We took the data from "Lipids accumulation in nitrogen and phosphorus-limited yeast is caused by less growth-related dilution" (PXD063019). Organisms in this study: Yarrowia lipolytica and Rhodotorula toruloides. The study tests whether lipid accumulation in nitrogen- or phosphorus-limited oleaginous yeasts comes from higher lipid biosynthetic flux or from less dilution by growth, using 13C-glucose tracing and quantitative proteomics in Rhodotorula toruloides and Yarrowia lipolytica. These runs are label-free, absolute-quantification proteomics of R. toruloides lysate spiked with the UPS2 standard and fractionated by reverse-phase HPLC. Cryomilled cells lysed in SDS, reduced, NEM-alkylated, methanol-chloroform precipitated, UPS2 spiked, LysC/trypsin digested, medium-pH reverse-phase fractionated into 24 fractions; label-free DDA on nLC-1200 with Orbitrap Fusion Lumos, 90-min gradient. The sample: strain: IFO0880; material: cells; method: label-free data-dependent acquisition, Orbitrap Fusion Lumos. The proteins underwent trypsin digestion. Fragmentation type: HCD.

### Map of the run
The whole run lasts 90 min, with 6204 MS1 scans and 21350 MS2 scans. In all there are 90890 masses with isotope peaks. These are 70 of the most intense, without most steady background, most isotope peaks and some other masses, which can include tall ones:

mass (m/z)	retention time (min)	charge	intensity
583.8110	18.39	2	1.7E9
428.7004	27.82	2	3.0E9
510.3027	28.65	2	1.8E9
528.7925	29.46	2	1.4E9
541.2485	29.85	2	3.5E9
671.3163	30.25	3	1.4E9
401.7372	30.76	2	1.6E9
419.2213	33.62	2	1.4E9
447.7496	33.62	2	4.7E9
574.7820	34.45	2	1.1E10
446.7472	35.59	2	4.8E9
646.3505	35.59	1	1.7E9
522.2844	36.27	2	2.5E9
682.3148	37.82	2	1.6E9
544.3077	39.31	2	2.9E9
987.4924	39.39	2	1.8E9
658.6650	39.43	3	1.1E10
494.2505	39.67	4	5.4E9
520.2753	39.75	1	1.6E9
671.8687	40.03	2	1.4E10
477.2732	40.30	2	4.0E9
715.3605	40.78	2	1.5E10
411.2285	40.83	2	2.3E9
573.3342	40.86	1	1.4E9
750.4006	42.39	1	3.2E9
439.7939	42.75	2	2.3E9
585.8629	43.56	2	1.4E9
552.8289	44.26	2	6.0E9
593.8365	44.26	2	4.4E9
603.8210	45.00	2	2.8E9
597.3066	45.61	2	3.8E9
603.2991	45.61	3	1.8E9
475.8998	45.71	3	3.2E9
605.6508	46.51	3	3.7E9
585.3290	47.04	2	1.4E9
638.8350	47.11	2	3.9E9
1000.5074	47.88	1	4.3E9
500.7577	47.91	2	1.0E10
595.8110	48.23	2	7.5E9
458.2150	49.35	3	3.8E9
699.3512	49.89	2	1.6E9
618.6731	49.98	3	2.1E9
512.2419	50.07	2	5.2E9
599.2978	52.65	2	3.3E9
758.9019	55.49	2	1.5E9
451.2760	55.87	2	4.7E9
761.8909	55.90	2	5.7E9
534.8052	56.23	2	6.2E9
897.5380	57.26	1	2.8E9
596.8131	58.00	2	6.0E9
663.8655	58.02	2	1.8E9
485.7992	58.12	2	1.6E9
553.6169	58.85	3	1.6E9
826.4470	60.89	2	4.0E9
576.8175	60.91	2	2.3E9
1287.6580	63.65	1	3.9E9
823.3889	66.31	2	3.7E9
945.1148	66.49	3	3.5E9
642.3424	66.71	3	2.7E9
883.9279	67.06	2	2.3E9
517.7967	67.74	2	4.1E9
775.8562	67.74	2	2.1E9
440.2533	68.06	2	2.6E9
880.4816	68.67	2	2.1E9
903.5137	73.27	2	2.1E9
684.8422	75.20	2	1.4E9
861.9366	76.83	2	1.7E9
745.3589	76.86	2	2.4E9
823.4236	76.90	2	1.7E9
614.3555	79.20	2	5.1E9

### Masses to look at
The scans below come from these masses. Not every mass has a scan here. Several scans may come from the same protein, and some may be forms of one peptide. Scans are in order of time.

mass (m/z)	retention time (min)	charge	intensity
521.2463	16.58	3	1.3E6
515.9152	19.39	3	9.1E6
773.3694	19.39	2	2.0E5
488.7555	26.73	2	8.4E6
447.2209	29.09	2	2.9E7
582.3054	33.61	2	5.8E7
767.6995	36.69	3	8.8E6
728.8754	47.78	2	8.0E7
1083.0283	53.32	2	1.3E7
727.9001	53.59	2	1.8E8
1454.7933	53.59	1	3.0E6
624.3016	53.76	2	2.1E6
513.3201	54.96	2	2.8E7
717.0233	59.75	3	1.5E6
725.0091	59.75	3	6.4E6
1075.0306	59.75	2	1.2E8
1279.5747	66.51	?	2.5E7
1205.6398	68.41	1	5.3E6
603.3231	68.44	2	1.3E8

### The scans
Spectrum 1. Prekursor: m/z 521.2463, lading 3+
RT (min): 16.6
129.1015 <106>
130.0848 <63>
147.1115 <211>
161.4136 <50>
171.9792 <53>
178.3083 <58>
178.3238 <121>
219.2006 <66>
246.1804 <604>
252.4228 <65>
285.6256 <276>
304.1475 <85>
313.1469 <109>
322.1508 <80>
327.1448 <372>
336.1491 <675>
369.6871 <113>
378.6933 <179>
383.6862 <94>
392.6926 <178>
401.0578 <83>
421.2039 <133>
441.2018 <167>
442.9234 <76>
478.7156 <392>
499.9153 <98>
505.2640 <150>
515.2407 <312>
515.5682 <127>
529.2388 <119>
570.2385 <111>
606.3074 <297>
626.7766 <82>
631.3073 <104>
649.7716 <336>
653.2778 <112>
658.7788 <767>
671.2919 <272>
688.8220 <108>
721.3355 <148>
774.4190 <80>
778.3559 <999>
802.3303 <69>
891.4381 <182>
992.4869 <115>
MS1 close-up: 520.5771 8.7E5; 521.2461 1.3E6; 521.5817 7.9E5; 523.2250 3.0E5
Best match: M[Oxidation]RHETLGDTGSDVK
Assignment confidence: high, 99%
Protein: Uncharacterized protein (AAT19DRAFT_15289, A0A2T0A6S9)
Fragment annotation:
| m/z | ion |
|---|---|
| 129.1015 | y1-H2O |
| 130.0848 | y1-NH3 |
| 147.1115 | y1 |
| 246.1804 | y2 |
| 285.6256 | b4^2+ |
| 327.1448 | b5-H2O^2+ |
| 336.1491 | b5^2+ |
| 383.6862 | b6-H2O^2+ |
| 392.6926 | b6^2+ |
| 421.2039 | b7^2+ |
| 441.2018 | b3 |
| 478.7156 | b8^2+ |
| 499.9153 | p-CH4SO^3+ |
| 505.2640 | y5 |
| 515.2407 | p-H2O^3+ |
| 515.5682 | p-NH3^3+ |
| 529.2388 | b9^2+ |
| 570.2385 | b4 |
| 606.3074 | y6 |
| 649.7716 | b12-H2O^2+ |
| 653.2778 | b5-H2O |
| 658.7788 | b12^2+ |
| 671.2919 | b5 |
| 721.3355 | y7 |
| 778.3559 | y8 |
| 891.4381 | y9 |
| 992.4869 | y10 |

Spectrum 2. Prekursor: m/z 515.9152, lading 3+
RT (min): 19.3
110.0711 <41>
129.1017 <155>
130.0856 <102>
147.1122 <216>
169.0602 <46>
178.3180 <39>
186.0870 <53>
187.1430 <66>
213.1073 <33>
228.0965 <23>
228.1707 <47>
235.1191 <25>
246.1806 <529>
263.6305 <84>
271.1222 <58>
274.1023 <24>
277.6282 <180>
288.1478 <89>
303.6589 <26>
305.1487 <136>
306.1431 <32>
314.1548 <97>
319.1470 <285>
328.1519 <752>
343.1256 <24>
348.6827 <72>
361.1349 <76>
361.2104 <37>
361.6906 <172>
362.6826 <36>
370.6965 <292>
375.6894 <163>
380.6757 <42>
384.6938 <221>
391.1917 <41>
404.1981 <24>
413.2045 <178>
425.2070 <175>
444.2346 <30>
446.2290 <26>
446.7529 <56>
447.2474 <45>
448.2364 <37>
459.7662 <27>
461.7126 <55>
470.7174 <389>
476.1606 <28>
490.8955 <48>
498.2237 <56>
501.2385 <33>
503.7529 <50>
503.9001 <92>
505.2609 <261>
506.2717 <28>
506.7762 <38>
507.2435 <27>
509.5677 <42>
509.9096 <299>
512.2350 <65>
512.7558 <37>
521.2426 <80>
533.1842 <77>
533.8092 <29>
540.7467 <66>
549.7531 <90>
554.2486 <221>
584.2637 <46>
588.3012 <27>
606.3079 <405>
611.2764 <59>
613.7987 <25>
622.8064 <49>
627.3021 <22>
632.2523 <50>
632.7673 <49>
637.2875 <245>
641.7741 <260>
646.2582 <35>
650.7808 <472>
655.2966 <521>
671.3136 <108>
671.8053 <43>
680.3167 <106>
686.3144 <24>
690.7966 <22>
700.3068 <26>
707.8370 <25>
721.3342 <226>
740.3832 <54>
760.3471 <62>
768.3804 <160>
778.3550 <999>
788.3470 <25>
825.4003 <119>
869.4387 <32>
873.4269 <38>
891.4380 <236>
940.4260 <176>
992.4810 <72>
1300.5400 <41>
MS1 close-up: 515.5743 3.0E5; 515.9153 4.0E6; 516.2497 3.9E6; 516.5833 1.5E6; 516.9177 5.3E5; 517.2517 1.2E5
Against scan 1, the neutral mass is about 15.99 Da lighter. The peaks in common include scan 1's y1, y2, y5, y6, y7, y8, y9 and y10. Moved by the same mass, divided by the ion's charge: that scan's b3 to 425.2070, b4 to 554.2486, b4^2+ to 277.6282, b5 to 655.2966, b5^2+ to 328.1519.
Best match: MRHETLGDTGSDVK
Assignment confidence: high, 99%
Protein: Uncharacterized protein (AAT19DRAFT_15289, A0A2T0A6S9)
Fragment annotation:
| m/z | ion |
|---|---|
| 110.0711 | imm H |
| 129.1017 | y1-H2O |
| 130.0856 | y1-NH3 |
| 147.1122 | y1 |
| 213.1073 | b3^2+ |
| 228.1707 | y2-H2O |
| 246.1806 | y2 |
| 271.1222 | b2-NH3 |
| 274.1023 | int GDT |
| 277.6282 | b4^2+ |
| 288.1478 | b2 |
| 303.6589 | y6^2+ |
| 319.1470 | b5-H2O^2+ |
| 328.1519 | b5^2+ |
| 361.1349 | int DTGS |
| 361.2104 | y3 |
| 375.6894 | b6-H2O^2+ |
| 380.6757 | y8-H2O^2+ |
| 384.6938 | b6^2+ |
| 404.1981 | b7-H2O^2+ |
| 413.2045 | b7^2+ |
| 425.2070 | b3 |
| 448.2364 | y4 |
| 461.7126 | b8-H2O^2+ |
| 470.7174 | b8^2+ |
| 505.2609 | y5 |
| 509.9096 | p-H2O^3+ |
| 512.2350 | b9-H2O^2+ |
| 521.2426 | b9^2+ |
| 540.7467 | b10-H2O^2+ |
| 549.7531 | b10^2+ |
| 554.2486 | b4 |
| 584.2637 | b11-H2O^2+ |
| 588.3012 | y6-H2O |
| 606.3079 | y6 |
| 627.3021 | a5 |
| 637.2875 | b5-H2O |
| 641.7741 | b12-H2O^2+ |
| 650.7808 | b12^2+ |
| 655.2966 | b5 |
| 721.3342 | y7 |
| 740.3832 | a6 |
| 760.3471 | y8-H2O |
| 768.3804 | b6 |
| 778.3550 | y8 |
| 825.4003 | b7 |
| 873.4269 | y9-H2O |
| 891.4380 | y9 |
| 940.4260 | b8 |
| 992.4810 | y10 |

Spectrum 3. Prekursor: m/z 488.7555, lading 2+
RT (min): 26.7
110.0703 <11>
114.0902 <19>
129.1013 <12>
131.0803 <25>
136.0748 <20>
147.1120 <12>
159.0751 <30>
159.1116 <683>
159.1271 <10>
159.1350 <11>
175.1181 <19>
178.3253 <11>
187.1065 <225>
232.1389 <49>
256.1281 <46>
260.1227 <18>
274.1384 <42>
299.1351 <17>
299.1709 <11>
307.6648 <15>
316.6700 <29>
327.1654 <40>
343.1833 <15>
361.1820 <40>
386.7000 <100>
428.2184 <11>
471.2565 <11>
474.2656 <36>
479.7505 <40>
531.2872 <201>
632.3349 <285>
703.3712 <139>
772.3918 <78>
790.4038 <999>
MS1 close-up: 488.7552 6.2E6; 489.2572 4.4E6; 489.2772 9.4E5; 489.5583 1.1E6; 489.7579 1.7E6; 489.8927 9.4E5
Best match: SVSATGLEGR
Assignment confidence: high, 99%
Protein: Uncharacterized protein (AAT19DRAFT_8469, A0A2T0AHA1)
Fragment annotation:
| m/z | ion |
|---|---|
| 131.0803 | int SA-CO |
| 159.0751 | int SA |
| 159.1116 | a2 |
| 175.1181 | y1 |
| 187.1065 | b2 |
| 232.1389 | y2 |
| 256.1281 | b3-H2O |
| 260.1227 | int SAT |
| 274.1384 | b3 |
| 307.6648 | y6-H2O^2+ |
| 316.6700 | y6^2+ |
| 327.1654 | b4-H2O |
| 343.1833 | y7-H2O^2+ |
| 361.1820 | y3 |
| 386.7000 | y8-H2O^2+ |
| 474.2656 | y4 |
| 479.7505 | p-H2O^2+ |
| 531.2872 | y5 |
| 632.3349 | y6 |
| 703.3712 | y7 |
| 772.3918 | y8-H2O |
| 790.4038 | y8 |

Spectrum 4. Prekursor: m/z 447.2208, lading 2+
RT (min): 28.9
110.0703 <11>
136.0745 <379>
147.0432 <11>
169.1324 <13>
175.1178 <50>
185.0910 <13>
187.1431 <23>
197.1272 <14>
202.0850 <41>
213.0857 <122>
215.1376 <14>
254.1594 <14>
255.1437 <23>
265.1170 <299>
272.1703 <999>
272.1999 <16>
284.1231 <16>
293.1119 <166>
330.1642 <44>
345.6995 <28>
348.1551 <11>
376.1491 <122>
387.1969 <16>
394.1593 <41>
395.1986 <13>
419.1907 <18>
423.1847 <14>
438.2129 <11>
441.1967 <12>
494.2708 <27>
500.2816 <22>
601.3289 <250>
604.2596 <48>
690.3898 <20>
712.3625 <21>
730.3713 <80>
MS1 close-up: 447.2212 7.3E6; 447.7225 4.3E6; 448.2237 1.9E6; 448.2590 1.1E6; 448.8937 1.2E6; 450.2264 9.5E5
Best match: YETLDPR
Assignment confidence: high, 99%
Protein: RHTO0S04e07690g1_1 (RHTO0S_04e07690g, A0A061AY60)
Fragment annotation:
| m/z | ion |
|---|---|
| 136.0745 | imm Y |
| 175.1178 | y1 |
| 185.0910 | int DP-CO |
| 187.1431 | int TL-CO |
| 197.1272 | int TL-H2O |
| 213.0857 | int DP |
| 215.1376 | int TL |
| 254.1594 | y2-H2O |
| 255.1437 | y2-NH3 |
| 265.1170 | a2 |
| 272.1703 | y2 |
| 293.1119 | b2 |
| 330.1642 | int TLD |
| 376.1491 | b3-H2O |
| 387.1969 | y3 |
| 394.1593 | b3 |
| 438.2129 | p-H2O^2+ |
| 500.2816 | y4 |
| 601.3289 | y5 |
| 604.2596 | b5-H2O |
| 712.3625 | y6-H2O |
| 730.3713 | y6 |

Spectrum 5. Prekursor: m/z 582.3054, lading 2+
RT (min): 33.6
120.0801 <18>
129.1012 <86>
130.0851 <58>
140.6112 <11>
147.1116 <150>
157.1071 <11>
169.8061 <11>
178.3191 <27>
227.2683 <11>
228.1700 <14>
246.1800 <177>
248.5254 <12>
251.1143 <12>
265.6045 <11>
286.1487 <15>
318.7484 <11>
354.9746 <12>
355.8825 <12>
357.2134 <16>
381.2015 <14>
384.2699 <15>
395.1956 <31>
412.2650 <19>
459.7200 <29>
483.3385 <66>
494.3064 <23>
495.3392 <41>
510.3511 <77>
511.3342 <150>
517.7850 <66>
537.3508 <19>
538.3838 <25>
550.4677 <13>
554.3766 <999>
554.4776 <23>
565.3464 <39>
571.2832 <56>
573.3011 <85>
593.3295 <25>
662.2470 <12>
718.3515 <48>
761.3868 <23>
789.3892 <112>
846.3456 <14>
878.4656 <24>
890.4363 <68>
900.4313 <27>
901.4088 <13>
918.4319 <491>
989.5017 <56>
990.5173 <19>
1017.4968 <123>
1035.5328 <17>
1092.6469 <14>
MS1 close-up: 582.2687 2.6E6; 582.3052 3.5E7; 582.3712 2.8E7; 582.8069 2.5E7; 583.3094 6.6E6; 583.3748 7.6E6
Best match: ERGVEFAEVK
Assignment confidence: high, 99%
Protein: N-acetyl-D-glucosamine kinase (Rt10032_c15g5461, A0A511KPJ0)
Fragment annotation:
| m/z | ion |
|---|---|
| 120.0801 | imm F |
| 129.1012 | y1-H2O |
| 130.0851 | y1-NH3 |
| 147.1116 | y1 |
| 228.1700 | y2-H2O |
| 246.1800 | y2 |
| 286.1487 | b2 |
| 357.2134 | y3-H2O |
| 395.1956 | b7^2+ |
| 459.7200 | b8^2+ |
| 517.7850 | y9^2+ |
| 571.2832 | b5 |
| 573.3011 | p-H2O^2+ |
| 593.3295 | y5 |
| 718.3515 | b6 |
| 789.3892 | b7 |
| 878.4656 | y8 |
| 890.4363 | a8 |
| 901.4088 | b8-NH3 |
| 918.4319 | b8 |
| 989.5017 | a9 |
| 1017.4968 | b9 |

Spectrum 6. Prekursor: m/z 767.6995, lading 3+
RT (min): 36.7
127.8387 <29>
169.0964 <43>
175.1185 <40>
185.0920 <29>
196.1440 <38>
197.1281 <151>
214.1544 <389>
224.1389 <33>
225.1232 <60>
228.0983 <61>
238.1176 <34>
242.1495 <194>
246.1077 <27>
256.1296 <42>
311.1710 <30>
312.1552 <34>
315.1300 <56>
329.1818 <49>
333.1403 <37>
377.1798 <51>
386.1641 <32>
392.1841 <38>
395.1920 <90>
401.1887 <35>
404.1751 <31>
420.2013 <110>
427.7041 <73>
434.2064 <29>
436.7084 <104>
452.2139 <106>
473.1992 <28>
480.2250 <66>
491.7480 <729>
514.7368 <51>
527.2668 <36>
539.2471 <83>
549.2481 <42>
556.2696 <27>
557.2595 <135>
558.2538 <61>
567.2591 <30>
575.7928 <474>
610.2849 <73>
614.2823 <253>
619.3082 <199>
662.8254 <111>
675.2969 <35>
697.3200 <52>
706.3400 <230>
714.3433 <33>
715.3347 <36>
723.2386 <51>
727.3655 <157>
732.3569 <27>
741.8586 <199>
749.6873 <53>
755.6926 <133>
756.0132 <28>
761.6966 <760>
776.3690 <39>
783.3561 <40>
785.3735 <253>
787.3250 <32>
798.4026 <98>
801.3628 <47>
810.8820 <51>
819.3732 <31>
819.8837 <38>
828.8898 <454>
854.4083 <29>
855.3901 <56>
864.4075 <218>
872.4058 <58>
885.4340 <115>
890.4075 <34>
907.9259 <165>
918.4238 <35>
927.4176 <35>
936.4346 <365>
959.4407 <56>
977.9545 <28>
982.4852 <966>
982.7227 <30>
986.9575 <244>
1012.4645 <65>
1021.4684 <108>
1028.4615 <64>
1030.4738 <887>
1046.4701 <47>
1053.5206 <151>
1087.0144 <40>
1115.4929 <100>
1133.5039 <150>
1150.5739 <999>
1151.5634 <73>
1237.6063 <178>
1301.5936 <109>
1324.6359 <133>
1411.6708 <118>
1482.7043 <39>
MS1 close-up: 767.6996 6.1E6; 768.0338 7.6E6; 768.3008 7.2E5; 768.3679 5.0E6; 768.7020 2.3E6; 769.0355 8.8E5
Best match: QLSTGSASSASSSPAPSALGHGGMR
Assignment confidence: high, 99%
Protein: CAP-Gly domain-containing protein (AAT19DRAFT_13584, A0A2T0ABZ1)
Fragment annotation:
| m/z | ion |
|---|---|
| 169.0964 | int PA |
| 175.1185 | y1 |
| 185.0920 | int SP |
| 214.1544 | a2 |
| 224.1389 | b2-H2O |
| 225.1232 | b2-NH3 |
| 228.0983 | int STG-H2O |
| 238.1176 | int SPA-H2O |
| 242.1495 | b2 |
| 246.1077 | int STG |
| 256.1296 | int SPA |
| 311.1710 | b3-H2O |
| 312.1552 | b3-NH3 |
| 329.1818 | b3 |
| 333.1403 | int STGS |
| 420.2013 | y4 |
| 491.7480 | y10^2+ |
| 527.2668 | y11^2+ |
| 556.2696 | b6-H2O |
| 557.2595 | y5 |
| 575.7928 | y12^2+ |
| 614.2823 | y6 |
| 619.3082 | y13^2+ |
| 662.8254 | y14^2+ |
| 706.3400 | y15^2+ |
| 714.3433 | b8-H2O |
| 727.3655 | y7 |
| 732.3569 | b8 |
| 741.8586 | y16^2+ |
| 761.6966 | p-H2O^3+ |
| 776.3690 | y17-H2O^2+ |
| 785.3735 | y17^2+ |
| 798.4026 | y8 |
| 819.8837 | y18-H2O^2+ |
| 828.8898 | y18^2+ |
| 864.4075 | y19^2+ |
| 872.4058 | b10-H2O |
| 885.4340 | y9 |
| 907.9259 | y20^2+ |
| 936.4346 | y21^2+ |
| 959.4407 | b11-H2O |
| 977.9545 | y22-H2O^2+ |
| 982.4852 | y10 |
| 986.9575 | y22^2+ |
| 1021.4684 | y23-H2O^2+ |
| 1030.4738 | y23^2+ |
| 1046.4701 | b12-H2O |
| 1053.5206 | y11 |
| 1087.0144 | y24^2+ |
| 1133.5039 | b13-H2O |
| 1150.5739 | y12 |
| 1237.6063 | y13 |
| 1301.5936 | b15-H2O |
| 1324.6359 | y14 |
| 1411.6708 | y15 |
| 1482.7043 | y16 |

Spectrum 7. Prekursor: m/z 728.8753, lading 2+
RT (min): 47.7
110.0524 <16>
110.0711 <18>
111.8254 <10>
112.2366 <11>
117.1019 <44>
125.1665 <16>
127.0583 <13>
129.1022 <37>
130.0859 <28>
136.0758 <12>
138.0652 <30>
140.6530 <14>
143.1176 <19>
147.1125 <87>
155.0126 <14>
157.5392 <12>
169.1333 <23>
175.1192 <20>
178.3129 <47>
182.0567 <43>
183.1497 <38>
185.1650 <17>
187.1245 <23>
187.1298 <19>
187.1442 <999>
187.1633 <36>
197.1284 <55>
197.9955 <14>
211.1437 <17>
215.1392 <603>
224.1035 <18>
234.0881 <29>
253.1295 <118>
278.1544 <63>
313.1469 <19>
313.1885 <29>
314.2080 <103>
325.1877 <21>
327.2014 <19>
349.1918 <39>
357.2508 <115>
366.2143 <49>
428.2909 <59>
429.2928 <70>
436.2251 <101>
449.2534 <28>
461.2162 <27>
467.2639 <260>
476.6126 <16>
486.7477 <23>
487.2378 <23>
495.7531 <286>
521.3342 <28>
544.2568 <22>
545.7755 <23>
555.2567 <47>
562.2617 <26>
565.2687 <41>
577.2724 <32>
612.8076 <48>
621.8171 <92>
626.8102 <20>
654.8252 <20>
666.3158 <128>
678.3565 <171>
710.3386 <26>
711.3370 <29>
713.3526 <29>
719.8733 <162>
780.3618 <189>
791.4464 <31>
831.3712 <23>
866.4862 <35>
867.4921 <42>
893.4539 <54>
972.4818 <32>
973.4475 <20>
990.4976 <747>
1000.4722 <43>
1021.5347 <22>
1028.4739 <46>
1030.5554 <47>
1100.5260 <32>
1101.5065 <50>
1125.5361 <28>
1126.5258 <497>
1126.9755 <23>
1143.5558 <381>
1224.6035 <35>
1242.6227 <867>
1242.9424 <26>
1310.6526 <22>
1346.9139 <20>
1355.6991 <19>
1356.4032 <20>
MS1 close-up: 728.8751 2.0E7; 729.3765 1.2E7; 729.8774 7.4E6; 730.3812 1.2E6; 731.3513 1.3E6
Best match: TIVH[Oxidation]PLNTESAMK
Assignment confidence: fairly high, 90%
Protein: DNA mismatch repair protein MSH5 (Rt10032_c10g4342, A0A511KK81)
Fragment annotation:
| m/z | ion |
|---|---|
| 110.0711 | imm H |
| 129.1022 | y1-H2O |
| 130.0859 | y1-NH3 |
| 147.1125 | y1 |
| 183.1497 | int PL-CO |
| 187.1442 | a2 |
| 197.1284 | b2-H2O |
| 211.1437 | int PL |
| 215.1392 | b2 |
| 253.1295 | int VH[Oxidation] |
| 278.1544 | y2 |
| 314.2080 | b3 |
| 325.1877 | int PLN |
| 349.1918 | y3 |
| 366.2143 | int IVH[Oxidation] |
| 436.2251 | y4 |
| 449.2534 | b4-H2O |
| 467.2639 | b4 |
| 486.7477 | y9-H2O^2+ |
| 487.2378 | y9-NH3^2+ |
| 495.7531 | y9^2+ |
| 565.2687 | y5 |
| 612.8076 | y11-H2O^2+ |
| 621.8171 | y11^2+ |
| 666.3158 | y6 |
| 678.3565 | y12^2+ |
| 719.8733 | p-H2O^2+ |
| 780.3618 | y7 |
| 791.4464 | b7 |
| 893.4539 | y8 |
| 972.4818 | y9-H2O |
| 990.4976 | y9 |
| 1021.5347 | b9 |
| 1125.5361 | y10-H2O |
| 1126.5258 | y10-NH3 |
| 1143.5558 | y10 |
| 1224.6035 | y11-H2O |
| 1242.6227 | y11 |
| 1310.6526 | b12 |
| 1355.6991 | y12 |

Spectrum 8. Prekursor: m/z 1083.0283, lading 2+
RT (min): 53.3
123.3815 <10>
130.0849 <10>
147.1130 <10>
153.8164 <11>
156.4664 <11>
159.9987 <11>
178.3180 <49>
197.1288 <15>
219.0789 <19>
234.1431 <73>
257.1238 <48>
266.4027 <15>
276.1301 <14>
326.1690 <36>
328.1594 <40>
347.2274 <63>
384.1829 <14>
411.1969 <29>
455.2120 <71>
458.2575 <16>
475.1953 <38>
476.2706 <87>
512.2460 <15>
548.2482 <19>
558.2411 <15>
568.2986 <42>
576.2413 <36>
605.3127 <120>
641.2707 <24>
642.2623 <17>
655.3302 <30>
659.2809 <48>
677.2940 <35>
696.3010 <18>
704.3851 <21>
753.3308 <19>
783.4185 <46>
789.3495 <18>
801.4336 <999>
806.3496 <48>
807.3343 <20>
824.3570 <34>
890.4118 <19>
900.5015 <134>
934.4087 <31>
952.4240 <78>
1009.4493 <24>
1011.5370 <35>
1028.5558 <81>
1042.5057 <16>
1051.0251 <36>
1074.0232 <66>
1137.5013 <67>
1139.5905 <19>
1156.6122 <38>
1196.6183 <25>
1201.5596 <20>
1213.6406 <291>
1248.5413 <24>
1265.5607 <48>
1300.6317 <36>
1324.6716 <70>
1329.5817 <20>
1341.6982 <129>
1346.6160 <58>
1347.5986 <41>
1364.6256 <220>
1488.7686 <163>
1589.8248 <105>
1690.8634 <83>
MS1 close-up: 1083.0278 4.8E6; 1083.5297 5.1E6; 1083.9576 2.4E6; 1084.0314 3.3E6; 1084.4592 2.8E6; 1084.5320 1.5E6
Best match: AGQAM[Oxidation]TTFQGQQVPVEELSK
Assignment confidence: high, 99%
Protein: RHTO0S04e07690g1_1 (RHTO0S_04e07690g, A0A061AY60)
Fragment annotation:
| m/z | ion |
|---|---|
| 130.0849 | y1-NH3 |
| 147.1130 | y1 |
| 197.1288 | int VP |
| 219.0789 | int AM[Oxidation] |
| 234.1431 | y2 |
| 257.1238 | b3 |
| 326.1690 | int PVE |
| 328.1594 | b4 |
| 347.2274 | y3 |
| 411.1969 | b5-CH4SO |
| 455.2120 | int PVEE |
| 458.2575 | y4-H2O |
| 475.1953 | b5 |
| 476.2706 | y4 |
| 512.2460 | b6-CH4SO |
| 548.2482 | a6 |
| 558.2411 | b6-H2O |
| 568.2986 | int PVEEL |
| 576.2413 | b6 |
| 605.3127 | y5 |
| 655.3302 | int PVEELS |
| 659.2809 | b7-H2O |
| 677.2940 | b7 |
| 704.3851 | y6 |
| 783.4185 | y7-H2O |
| 801.4336 | y7 |
| 806.3496 | b8-H2O |
| 807.3343 | b8-NH3 |
| 824.3570 | b8 |
| 900.5015 | y8 |
| 934.4087 | b9-H2O |
| 952.4240 | b9 |
| 1009.4493 | b10 |
| 1011.5370 | y9-NH3 |
| 1028.5558 | y9 |
| 1051.0251 | p-CH4SO^2+ |
| 1074.0232 | p-H2O^2+ |
| 1137.5013 | b11 |
| 1139.5905 | y10-NH3 |
| 1156.6122 | y10 |
| 1196.6183 | y11-NH3 |
| 1201.5596 | b12-CH4SO |
| 1213.6406 | y11 |
| 1248.5413 | b12-NH3 |
| 1265.5607 | b12 |
| 1300.6317 | b13-CH4SO |
| 1324.6716 | y12-NH3 |
| 1341.6982 | y12 |
| 1346.6160 | b13-H2O |
| 1347.5986 | b13-NH3 |
| 1364.6256 | b13 |
| 1488.7686 | y13 |
| 1589.8248 | y14 |
| 1690.8634 | y15 |

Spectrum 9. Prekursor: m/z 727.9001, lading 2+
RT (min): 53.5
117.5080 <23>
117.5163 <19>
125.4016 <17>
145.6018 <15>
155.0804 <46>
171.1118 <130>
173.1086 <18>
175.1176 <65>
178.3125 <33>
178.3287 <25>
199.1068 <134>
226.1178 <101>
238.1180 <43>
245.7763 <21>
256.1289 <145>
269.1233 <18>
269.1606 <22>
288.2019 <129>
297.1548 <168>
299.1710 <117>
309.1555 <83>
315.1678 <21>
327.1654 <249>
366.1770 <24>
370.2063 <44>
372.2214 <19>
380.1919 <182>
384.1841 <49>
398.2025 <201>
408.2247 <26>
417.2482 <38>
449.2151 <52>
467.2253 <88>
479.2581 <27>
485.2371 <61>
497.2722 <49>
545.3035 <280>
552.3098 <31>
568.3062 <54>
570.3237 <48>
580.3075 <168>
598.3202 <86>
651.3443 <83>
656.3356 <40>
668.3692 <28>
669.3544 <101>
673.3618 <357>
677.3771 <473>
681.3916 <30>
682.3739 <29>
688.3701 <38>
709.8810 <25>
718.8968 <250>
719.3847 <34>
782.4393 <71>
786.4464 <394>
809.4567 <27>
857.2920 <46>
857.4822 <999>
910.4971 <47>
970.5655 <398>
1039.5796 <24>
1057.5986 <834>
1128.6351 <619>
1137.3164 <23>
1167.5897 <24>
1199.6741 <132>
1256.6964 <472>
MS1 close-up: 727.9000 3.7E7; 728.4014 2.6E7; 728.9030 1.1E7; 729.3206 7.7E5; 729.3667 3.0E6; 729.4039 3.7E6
Best match: TPGAASIAIQGAEIR
Assignment confidence: high, 99%
Protein: ATP-dependent 6-phosphofructokinase (AAT19DRAFT_8867, A0A2T0AIH5)
Fragment annotation:
| m/z | ion |
|---|---|
| 155.0804 | int PG |
| 171.1118 | a2 |
| 175.1176 | y1 |
| 199.1068 | b2 |
| 226.1178 | int PGA |
| 238.1180 | b3-H2O |
| 256.1289 | b3 |
| 288.2019 | y2 |
| 297.1548 | int PGAA |
| 299.1710 | a4 |
| 309.1555 | b4-H2O |
| 327.1654 | b4 |
| 370.2063 | a5 |
| 380.1919 | b5-H2O |
| 384.1841 | int PGAAS |
| 398.2025 | b5 |
| 417.2482 | y3 |
| 467.2253 | b6-H2O |
| 485.2371 | b6 |
| 497.2722 | int PGAASI |
| 545.3035 | y5 |
| 570.3237 | a7 |
| 580.3075 | b7-H2O |
| 598.3202 | b7 |
| 651.3443 | b8-H2O |
| 656.3356 | y6-NH3 |
| 668.3692 | y14-H2O^2+ |
| 669.3544 | b8 |
| 673.3618 | y6 |
| 677.3771 | y14^2+ |
| 718.8968 | p-H2O^2+ |
| 719.3847 | p-NH3^2+ |
| 782.4393 | b9 |
| 786.4464 | y7 |
| 857.4822 | y8 |
| 910.4971 | b10 |
| 970.5655 | y9 |
| 1039.5796 | y10-H2O |
| 1057.5986 | y10 |
| 1128.6351 | y11 |
| 1167.5897 | b13 |
| 1199.6741 | y12 |
| 1256.6964 | y13 |

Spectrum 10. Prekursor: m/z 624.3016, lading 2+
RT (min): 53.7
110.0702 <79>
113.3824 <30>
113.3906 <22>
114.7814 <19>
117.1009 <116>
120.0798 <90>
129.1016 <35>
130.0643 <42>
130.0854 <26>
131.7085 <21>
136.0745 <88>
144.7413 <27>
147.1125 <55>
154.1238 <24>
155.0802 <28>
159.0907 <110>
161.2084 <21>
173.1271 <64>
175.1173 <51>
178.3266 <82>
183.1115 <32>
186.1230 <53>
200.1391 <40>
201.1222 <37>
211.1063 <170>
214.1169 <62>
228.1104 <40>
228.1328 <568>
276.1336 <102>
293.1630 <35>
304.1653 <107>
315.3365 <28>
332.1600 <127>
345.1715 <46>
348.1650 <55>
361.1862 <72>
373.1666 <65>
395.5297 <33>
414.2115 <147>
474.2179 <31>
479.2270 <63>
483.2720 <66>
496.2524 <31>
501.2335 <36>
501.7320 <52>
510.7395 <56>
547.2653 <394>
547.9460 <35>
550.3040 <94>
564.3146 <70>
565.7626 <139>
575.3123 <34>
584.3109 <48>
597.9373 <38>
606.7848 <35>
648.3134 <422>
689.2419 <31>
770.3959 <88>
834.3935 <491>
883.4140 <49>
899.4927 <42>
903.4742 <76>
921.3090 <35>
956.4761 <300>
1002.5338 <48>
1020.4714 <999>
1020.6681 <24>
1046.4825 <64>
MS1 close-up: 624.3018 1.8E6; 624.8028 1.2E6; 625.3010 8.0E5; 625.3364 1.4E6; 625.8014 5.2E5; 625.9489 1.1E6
Best match: VQWWTPM[Oxidation]QR
Assignment confidence: high, 98%
Protein: ATP-dependent 6-phosphofructokinase (AAT19DRAFT_8867, A0A2T0AIH5)
Fragment annotation:
| m/z | ion |
|---|---|
| 159.0907 | imm W |
| 175.1173 | y1 |
| 200.1391 | a2 |
| 211.1063 | b2-NH3 |
| 228.1328 | b2 |
| 345.1715 | int WW-CO |
| 373.1666 | int WW |
| 414.2115 | b3 |
| 501.7320 | y7-H2O^2+ |
| 510.7395 | y7^2+ |
| 547.2653 | y4 |
| 565.7626 | y8-H2O^2+ |
| 584.3109 | y5-CH4SO |
| 648.3134 | y5 |
| 770.3959 | y6-CH4SO |
| 834.3935 | y6 |
| 956.4761 | y7-CH4SO |
| 1020.4714 | y7 |

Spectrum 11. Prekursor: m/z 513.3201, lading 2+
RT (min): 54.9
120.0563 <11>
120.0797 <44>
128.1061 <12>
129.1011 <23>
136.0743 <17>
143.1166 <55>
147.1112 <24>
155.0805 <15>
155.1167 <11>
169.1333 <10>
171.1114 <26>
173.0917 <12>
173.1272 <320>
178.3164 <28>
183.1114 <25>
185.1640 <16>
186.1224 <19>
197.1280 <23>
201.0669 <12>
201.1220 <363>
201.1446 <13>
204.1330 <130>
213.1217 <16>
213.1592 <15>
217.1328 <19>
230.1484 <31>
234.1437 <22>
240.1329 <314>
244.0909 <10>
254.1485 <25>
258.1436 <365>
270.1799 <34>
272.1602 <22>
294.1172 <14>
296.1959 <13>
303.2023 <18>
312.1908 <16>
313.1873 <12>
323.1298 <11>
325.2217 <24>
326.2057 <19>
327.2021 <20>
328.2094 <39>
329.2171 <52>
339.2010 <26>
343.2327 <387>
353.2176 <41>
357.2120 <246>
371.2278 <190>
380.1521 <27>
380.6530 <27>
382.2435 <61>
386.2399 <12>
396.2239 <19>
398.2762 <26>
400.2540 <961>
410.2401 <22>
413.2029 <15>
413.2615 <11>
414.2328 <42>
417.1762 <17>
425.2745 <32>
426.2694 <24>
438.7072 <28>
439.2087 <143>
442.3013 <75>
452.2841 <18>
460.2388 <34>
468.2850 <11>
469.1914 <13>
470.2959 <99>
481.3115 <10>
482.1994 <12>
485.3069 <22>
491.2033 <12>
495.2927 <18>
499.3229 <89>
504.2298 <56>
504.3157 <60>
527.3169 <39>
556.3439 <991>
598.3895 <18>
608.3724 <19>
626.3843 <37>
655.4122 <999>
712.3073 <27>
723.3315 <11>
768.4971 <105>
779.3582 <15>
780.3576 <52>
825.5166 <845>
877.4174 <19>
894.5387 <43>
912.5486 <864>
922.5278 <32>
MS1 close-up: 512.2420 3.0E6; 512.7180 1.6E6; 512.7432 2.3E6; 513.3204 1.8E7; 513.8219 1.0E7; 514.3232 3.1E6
Best match: ISGLVGVPVGK
Assignment confidence: high, 99%
Protein: RHTO0S04e07690g1_1 (RHTO0S_04e07690g, A0A061AY60)
Fragment annotation:
| m/z | ion |
|---|---|
| 129.1011 | y1-H2O |
| 143.1166 | int GL-CO |
| 147.1112 | y1 |
| 169.1333 | int VP-CO |
| 171.1114 | int GL |
| 173.1272 | a2 |
| 183.1114 | b2-H2O |
| 185.1640 | int LV-CO |
| 186.1224 | y2-H2O |
| 197.1280 | int VP |
| 201.1220 | b2 |
| 204.1330 | y2 |
| 213.1592 | int LV |
| 230.1484 | a3 |
| 240.1329 | b3-H2O |
| 254.1485 | int GVP |
| 258.1436 | b3 |
| 270.1799 | int GLV |
| 296.1959 | int VPV |
| 303.2023 | y3 |
| 327.2021 | int GLVG |
| 328.2094 | y7^2+ |
| 343.2327 | a4 |
| 353.2176 | b4-H2O |
| 357.2120 | int SGLV |
| 371.2278 | b4 |
| 382.2435 | y4-H2O |
| 400.2540 | y4 |
| 413.2615 | y9^2+ |
| 442.3013 | a5 |
| 452.2841 | b5-H2O |
| 470.2959 | b5 |
| 499.3229 | y5 |
| 504.3157 | p-H2O^2+ |
| 527.3169 | b6 |
| 556.3439 | y6 |
| 598.3895 | a7 |
| 608.3724 | b7-H2O |
| 626.3843 | b7 |
| 655.4122 | y7 |
| 768.4971 | y8 |
| 825.5166 | y9 |
| 894.5387 | y10-H2O |
| 912.5486 | y10 |

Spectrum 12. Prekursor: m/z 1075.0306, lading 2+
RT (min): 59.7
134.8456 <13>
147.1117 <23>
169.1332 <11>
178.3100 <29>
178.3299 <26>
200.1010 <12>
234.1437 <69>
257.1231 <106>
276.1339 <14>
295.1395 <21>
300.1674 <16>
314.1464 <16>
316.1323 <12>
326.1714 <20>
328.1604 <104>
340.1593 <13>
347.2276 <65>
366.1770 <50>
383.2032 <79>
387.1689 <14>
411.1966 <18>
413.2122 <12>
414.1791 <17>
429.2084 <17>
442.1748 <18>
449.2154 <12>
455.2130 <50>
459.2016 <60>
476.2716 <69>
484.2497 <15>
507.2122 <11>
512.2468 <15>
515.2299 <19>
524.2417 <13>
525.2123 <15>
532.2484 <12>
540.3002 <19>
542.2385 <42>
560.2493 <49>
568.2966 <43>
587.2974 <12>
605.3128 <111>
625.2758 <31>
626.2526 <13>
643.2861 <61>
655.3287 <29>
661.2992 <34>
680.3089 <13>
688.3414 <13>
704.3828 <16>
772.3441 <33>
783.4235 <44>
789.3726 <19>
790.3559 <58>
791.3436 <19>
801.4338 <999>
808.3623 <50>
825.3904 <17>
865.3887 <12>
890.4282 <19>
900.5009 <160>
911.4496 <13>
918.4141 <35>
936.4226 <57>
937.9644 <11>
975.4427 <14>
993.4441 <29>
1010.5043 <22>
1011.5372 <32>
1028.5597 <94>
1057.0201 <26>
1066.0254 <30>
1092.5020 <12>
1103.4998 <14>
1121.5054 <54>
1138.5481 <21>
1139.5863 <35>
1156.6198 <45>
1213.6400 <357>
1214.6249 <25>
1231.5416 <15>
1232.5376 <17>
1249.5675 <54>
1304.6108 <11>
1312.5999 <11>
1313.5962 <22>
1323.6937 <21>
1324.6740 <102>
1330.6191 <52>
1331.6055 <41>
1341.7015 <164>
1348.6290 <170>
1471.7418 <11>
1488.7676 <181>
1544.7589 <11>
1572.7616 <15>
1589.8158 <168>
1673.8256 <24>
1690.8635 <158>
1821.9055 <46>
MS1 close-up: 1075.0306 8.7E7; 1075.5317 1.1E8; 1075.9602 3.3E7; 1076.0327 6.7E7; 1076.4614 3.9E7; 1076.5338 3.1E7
Compared with scan 8, this peptide measures about 16.00 Da lighter. Recurring here: that scan's y8, y9, y10, y11, y12, y13, y14 and y15. Moved by the same mass: that scan's b5 to 459.2016, b6 to 560.2493, b7 to 661.2992, b8 to 808.3623, b9 to 936.4226.
Best match: AGQAMTTFQGQQVPVEELSK
Assignment confidence: high, 99%
Protein: RHTO0S04e07690g1_1 (RHTO0S_04e07690g, A0A061AY60)
Fragment annotation:
| m/z | ion |
|---|---|
| 147.1117 | y1 |
| 200.1010 | int QA |
| 234.1437 | y2 |
| 257.1231 | b3 |
| 276.1339 | int FQ |
| 300.1674 | a4 |
| 314.1464 | int QGQ |
| 326.1714 | int PVE |
| 328.1604 | b4 |
| 347.2276 | y3 |
| 413.2122 | int GQQV |
| 442.1748 | b5-NH3 |
| 455.2130 | int PVEE |
| 459.2016 | b5 |
| 476.2716 | y4 |
| 542.2385 | b6-H2O |
| 560.2493 | b6 |
| 568.2966 | int PVEEL |
| 587.2974 | y5-H2O |
| 605.3128 | y5 |
| 643.2861 | b7-H2O |
| 655.3287 | int PVEELS |
| 661.2992 | b7 |
| 704.3828 | y6 |
| 783.4235 | y7-H2O |
| 790.3559 | b8-H2O |
| 791.3436 | b8-NH3 |
| 801.4338 | y7 |
| 808.3623 | b8 |
| 900.5009 | y8 |
| 911.4496 | y16^2+ |
| 918.4141 | b9-H2O |
| 936.4226 | b9 |
| 937.9644 | y17-H2O^2+ |
| 975.4427 | b10-H2O |
| 993.4441 | b10 |
| 1011.5372 | y9-NH3 |
| 1028.5597 | y9 |
| 1066.0254 | p-H2O^2+ |
| 1103.4998 | b11-H2O |
| 1121.5054 | b11 |
| 1139.5863 | y10-NH3 |
| 1156.6198 | y10 |
| 1213.6400 | y11 |
| 1231.5416 | b12-H2O |
| 1232.5376 | b12-NH3 |
| 1249.5675 | b12 |
| 1323.6937 | y12-H2O |
| 1324.6740 | y12-NH3 |
| 1330.6191 | b13-H2O |
| 1331.6055 | b13-NH3 |
| 1341.7015 | y12 |
| 1348.6290 | b13 |
| 1471.7418 | y13-NH3 |
| 1488.7676 | y13 |
| 1544.7589 | b15 |
| 1589.8158 | y14 |
| 1690.8635 | y15 |
| 1821.9055 | y16 |

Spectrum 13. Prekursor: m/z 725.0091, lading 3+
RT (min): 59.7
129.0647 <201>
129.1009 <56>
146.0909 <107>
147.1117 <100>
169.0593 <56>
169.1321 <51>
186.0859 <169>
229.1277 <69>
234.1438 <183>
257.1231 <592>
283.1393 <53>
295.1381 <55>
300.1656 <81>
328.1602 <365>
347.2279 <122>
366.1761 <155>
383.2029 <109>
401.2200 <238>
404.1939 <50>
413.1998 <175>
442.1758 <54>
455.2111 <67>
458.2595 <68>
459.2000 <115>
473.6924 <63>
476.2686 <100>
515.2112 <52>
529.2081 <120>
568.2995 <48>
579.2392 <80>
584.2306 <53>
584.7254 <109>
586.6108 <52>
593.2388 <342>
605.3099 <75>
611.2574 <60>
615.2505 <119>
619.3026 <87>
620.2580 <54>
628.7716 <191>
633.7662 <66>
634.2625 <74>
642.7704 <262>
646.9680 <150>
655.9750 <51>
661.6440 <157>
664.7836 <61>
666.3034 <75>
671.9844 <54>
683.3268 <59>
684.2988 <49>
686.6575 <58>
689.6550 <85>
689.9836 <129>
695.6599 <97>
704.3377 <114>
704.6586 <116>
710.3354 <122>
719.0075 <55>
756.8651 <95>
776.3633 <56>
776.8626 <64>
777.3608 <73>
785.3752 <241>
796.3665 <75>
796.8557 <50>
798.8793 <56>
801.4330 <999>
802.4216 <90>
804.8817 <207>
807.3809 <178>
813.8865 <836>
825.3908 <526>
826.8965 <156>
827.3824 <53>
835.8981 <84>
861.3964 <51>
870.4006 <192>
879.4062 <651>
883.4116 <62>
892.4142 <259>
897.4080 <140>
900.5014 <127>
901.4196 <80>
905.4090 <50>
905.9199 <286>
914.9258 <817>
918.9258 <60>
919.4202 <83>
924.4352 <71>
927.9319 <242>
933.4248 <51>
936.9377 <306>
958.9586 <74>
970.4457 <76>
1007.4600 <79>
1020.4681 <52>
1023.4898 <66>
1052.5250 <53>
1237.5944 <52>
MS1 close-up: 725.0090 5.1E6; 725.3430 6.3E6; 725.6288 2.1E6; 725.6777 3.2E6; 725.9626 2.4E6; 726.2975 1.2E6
Best match: unassigned

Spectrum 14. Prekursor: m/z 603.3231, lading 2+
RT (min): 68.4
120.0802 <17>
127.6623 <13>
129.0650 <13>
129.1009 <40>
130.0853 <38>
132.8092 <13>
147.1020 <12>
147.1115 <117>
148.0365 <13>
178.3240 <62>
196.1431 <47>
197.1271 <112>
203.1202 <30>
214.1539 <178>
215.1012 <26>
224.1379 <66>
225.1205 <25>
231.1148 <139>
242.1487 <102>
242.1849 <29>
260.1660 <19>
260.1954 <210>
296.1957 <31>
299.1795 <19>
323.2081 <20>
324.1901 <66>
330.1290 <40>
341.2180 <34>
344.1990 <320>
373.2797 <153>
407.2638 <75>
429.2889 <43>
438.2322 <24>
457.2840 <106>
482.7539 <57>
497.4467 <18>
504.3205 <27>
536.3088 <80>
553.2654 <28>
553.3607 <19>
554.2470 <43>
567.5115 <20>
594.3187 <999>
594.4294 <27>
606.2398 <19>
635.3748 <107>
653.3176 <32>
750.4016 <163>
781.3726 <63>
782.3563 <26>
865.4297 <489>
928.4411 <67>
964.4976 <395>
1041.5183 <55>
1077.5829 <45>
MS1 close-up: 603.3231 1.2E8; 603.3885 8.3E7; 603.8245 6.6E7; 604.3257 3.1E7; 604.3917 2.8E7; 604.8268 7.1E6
Best match: QLVDDVEFLK
Assignment confidence: high, 99%
Protein: ATP-dependent 6-phosphofructokinase (AAT19DRAFT_8867, A0A2T0AIH5)
Fragment annotation:
| m/z | ion |
|---|---|
| 120.0802 | imm F |
| 129.1009 | y1-H2O |
| 130.0853 | y1-NH3 |
| 147.1115 | y1 |
| 214.1539 | a2 |
| 215.1012 | int VD |
| 224.1379 | b2-H2O |
| 225.1205 | b2-NH3 |
| 242.1487 | b2 |
| 242.1849 | y2-H2O |
| 260.1954 | y2 |
| 323.2081 | b3-H2O |
| 324.1901 | b3-NH3 |
| 330.1290 | int VDD |
| 341.2180 | b3 |
| 407.2638 | y3 |
| 438.2322 | b4-H2O |
| 482.7539 | y8^2+ |
| 536.3088 | y4 |
| 553.2654 | b5-H2O |
| 554.2470 | b5-NH3 |
| 594.3187 | p-H2O^2+ |
| 635.3748 | y5 |
| 653.3176 | b6-NH3 |
| 750.4016 | y6 |
| 781.3726 | b7-H2O |
| 782.3563 | b7-NH3 |
| 865.4297 | y7 |
| 928.4411 | b8-H2O |
| 964.4976 | y8 |
| 1041.5183 | b9-H2O |
| 1077.5829 | y9 |

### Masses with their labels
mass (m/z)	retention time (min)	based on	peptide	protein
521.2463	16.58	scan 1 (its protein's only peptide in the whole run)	M[Oxidation]RHETLGDTGSDVK	Uncharacterized protein (A0A2T0A6S9) (rests on one peptide)
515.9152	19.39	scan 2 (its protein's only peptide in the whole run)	MRHETLGDTGSDVK	Uncharacterized protein (A0A2T0A6S9) (rests on one peptide)
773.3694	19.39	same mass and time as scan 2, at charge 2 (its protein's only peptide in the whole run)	MRHETLGDTGSDVK	Uncharacterized protein (A0A2T0A6S9) (rests on one peptide)
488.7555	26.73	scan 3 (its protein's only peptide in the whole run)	SVSATGLEGR	Uncharacterized protein (A0A2T0AHA1) (rests on one peptide)
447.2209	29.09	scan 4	YETLDPR	RHTO0S04e07690g1_1 (A0A061AY60)
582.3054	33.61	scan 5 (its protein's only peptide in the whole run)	ERGVEFAEVK	N-acetyl-D-glucosamine kinase (A0A511KPJ0) (rests on one peptide)
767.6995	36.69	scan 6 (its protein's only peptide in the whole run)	QLSTGSASSASSSPAPSALGHGGMR	CAP-Gly domain-containing protein (A0A2T0ABZ1) (rests on one peptide)
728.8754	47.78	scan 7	TIVH[Oxidation]PLNTESAMK	DNA mismatch repair protein MSH5 (A0A511KK81)
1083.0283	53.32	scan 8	AGQAM[Oxidation]TTFQGQQVPVEELSK	RHTO0S04e07690g1_1 (A0A061AY60)
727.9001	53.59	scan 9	TPGAASIAIQGAEIR	ATP-dependent 6-phosphofructokinase (A0A2T0AIH5)
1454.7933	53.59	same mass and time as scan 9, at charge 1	TPGAASIAIQGAEIR	ATP-dependent 6-phosphofructokinase (A0A2T0AIH5)
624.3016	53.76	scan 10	VQWWTPM[Oxidation]QR	ATP-dependent 6-phosphofructokinase (A0A2T0AIH5)
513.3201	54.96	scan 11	ISGLVGVPVGK	RHTO0S04e07690g1_1 (A0A061AY60)
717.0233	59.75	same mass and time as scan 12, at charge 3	AGQAMTTFQGQQVPVEELSK	RHTO0S04e07690g1_1 (A0A061AY60)
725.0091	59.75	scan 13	not assigned	-
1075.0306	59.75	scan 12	AGQAMTTFQGQQVPVEELSK	RHTO0S04e07690g1_1 (A0A061AY60)
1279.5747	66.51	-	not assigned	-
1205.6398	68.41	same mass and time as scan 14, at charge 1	QLVDDVEFLK	ATP-dependent 6-phosphofructokinase (A0A2T0AIH5)
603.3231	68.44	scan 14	QLVDDVEFLK	ATP-dependent 6-phosphofructokinase (A0A2T0AIH5)

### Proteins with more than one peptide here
- Scans 4, 8, 11 and 12: 3 peptides of RHTO0S04e07690g1_1 (RHTO0S_04e07690g, A0A061AY60). These scans cover residues 358-377, 381-387 and 683-693 of its 728 residues.
- Scans 9, 10 and 14: 3 peptides of ATP-dependent 6-phosphofructokinase (AAT19DRAFT_8867, A0A2T0AIH5). These scans cover residues 701-710, 796-810 and 830-838 of its 871 residues.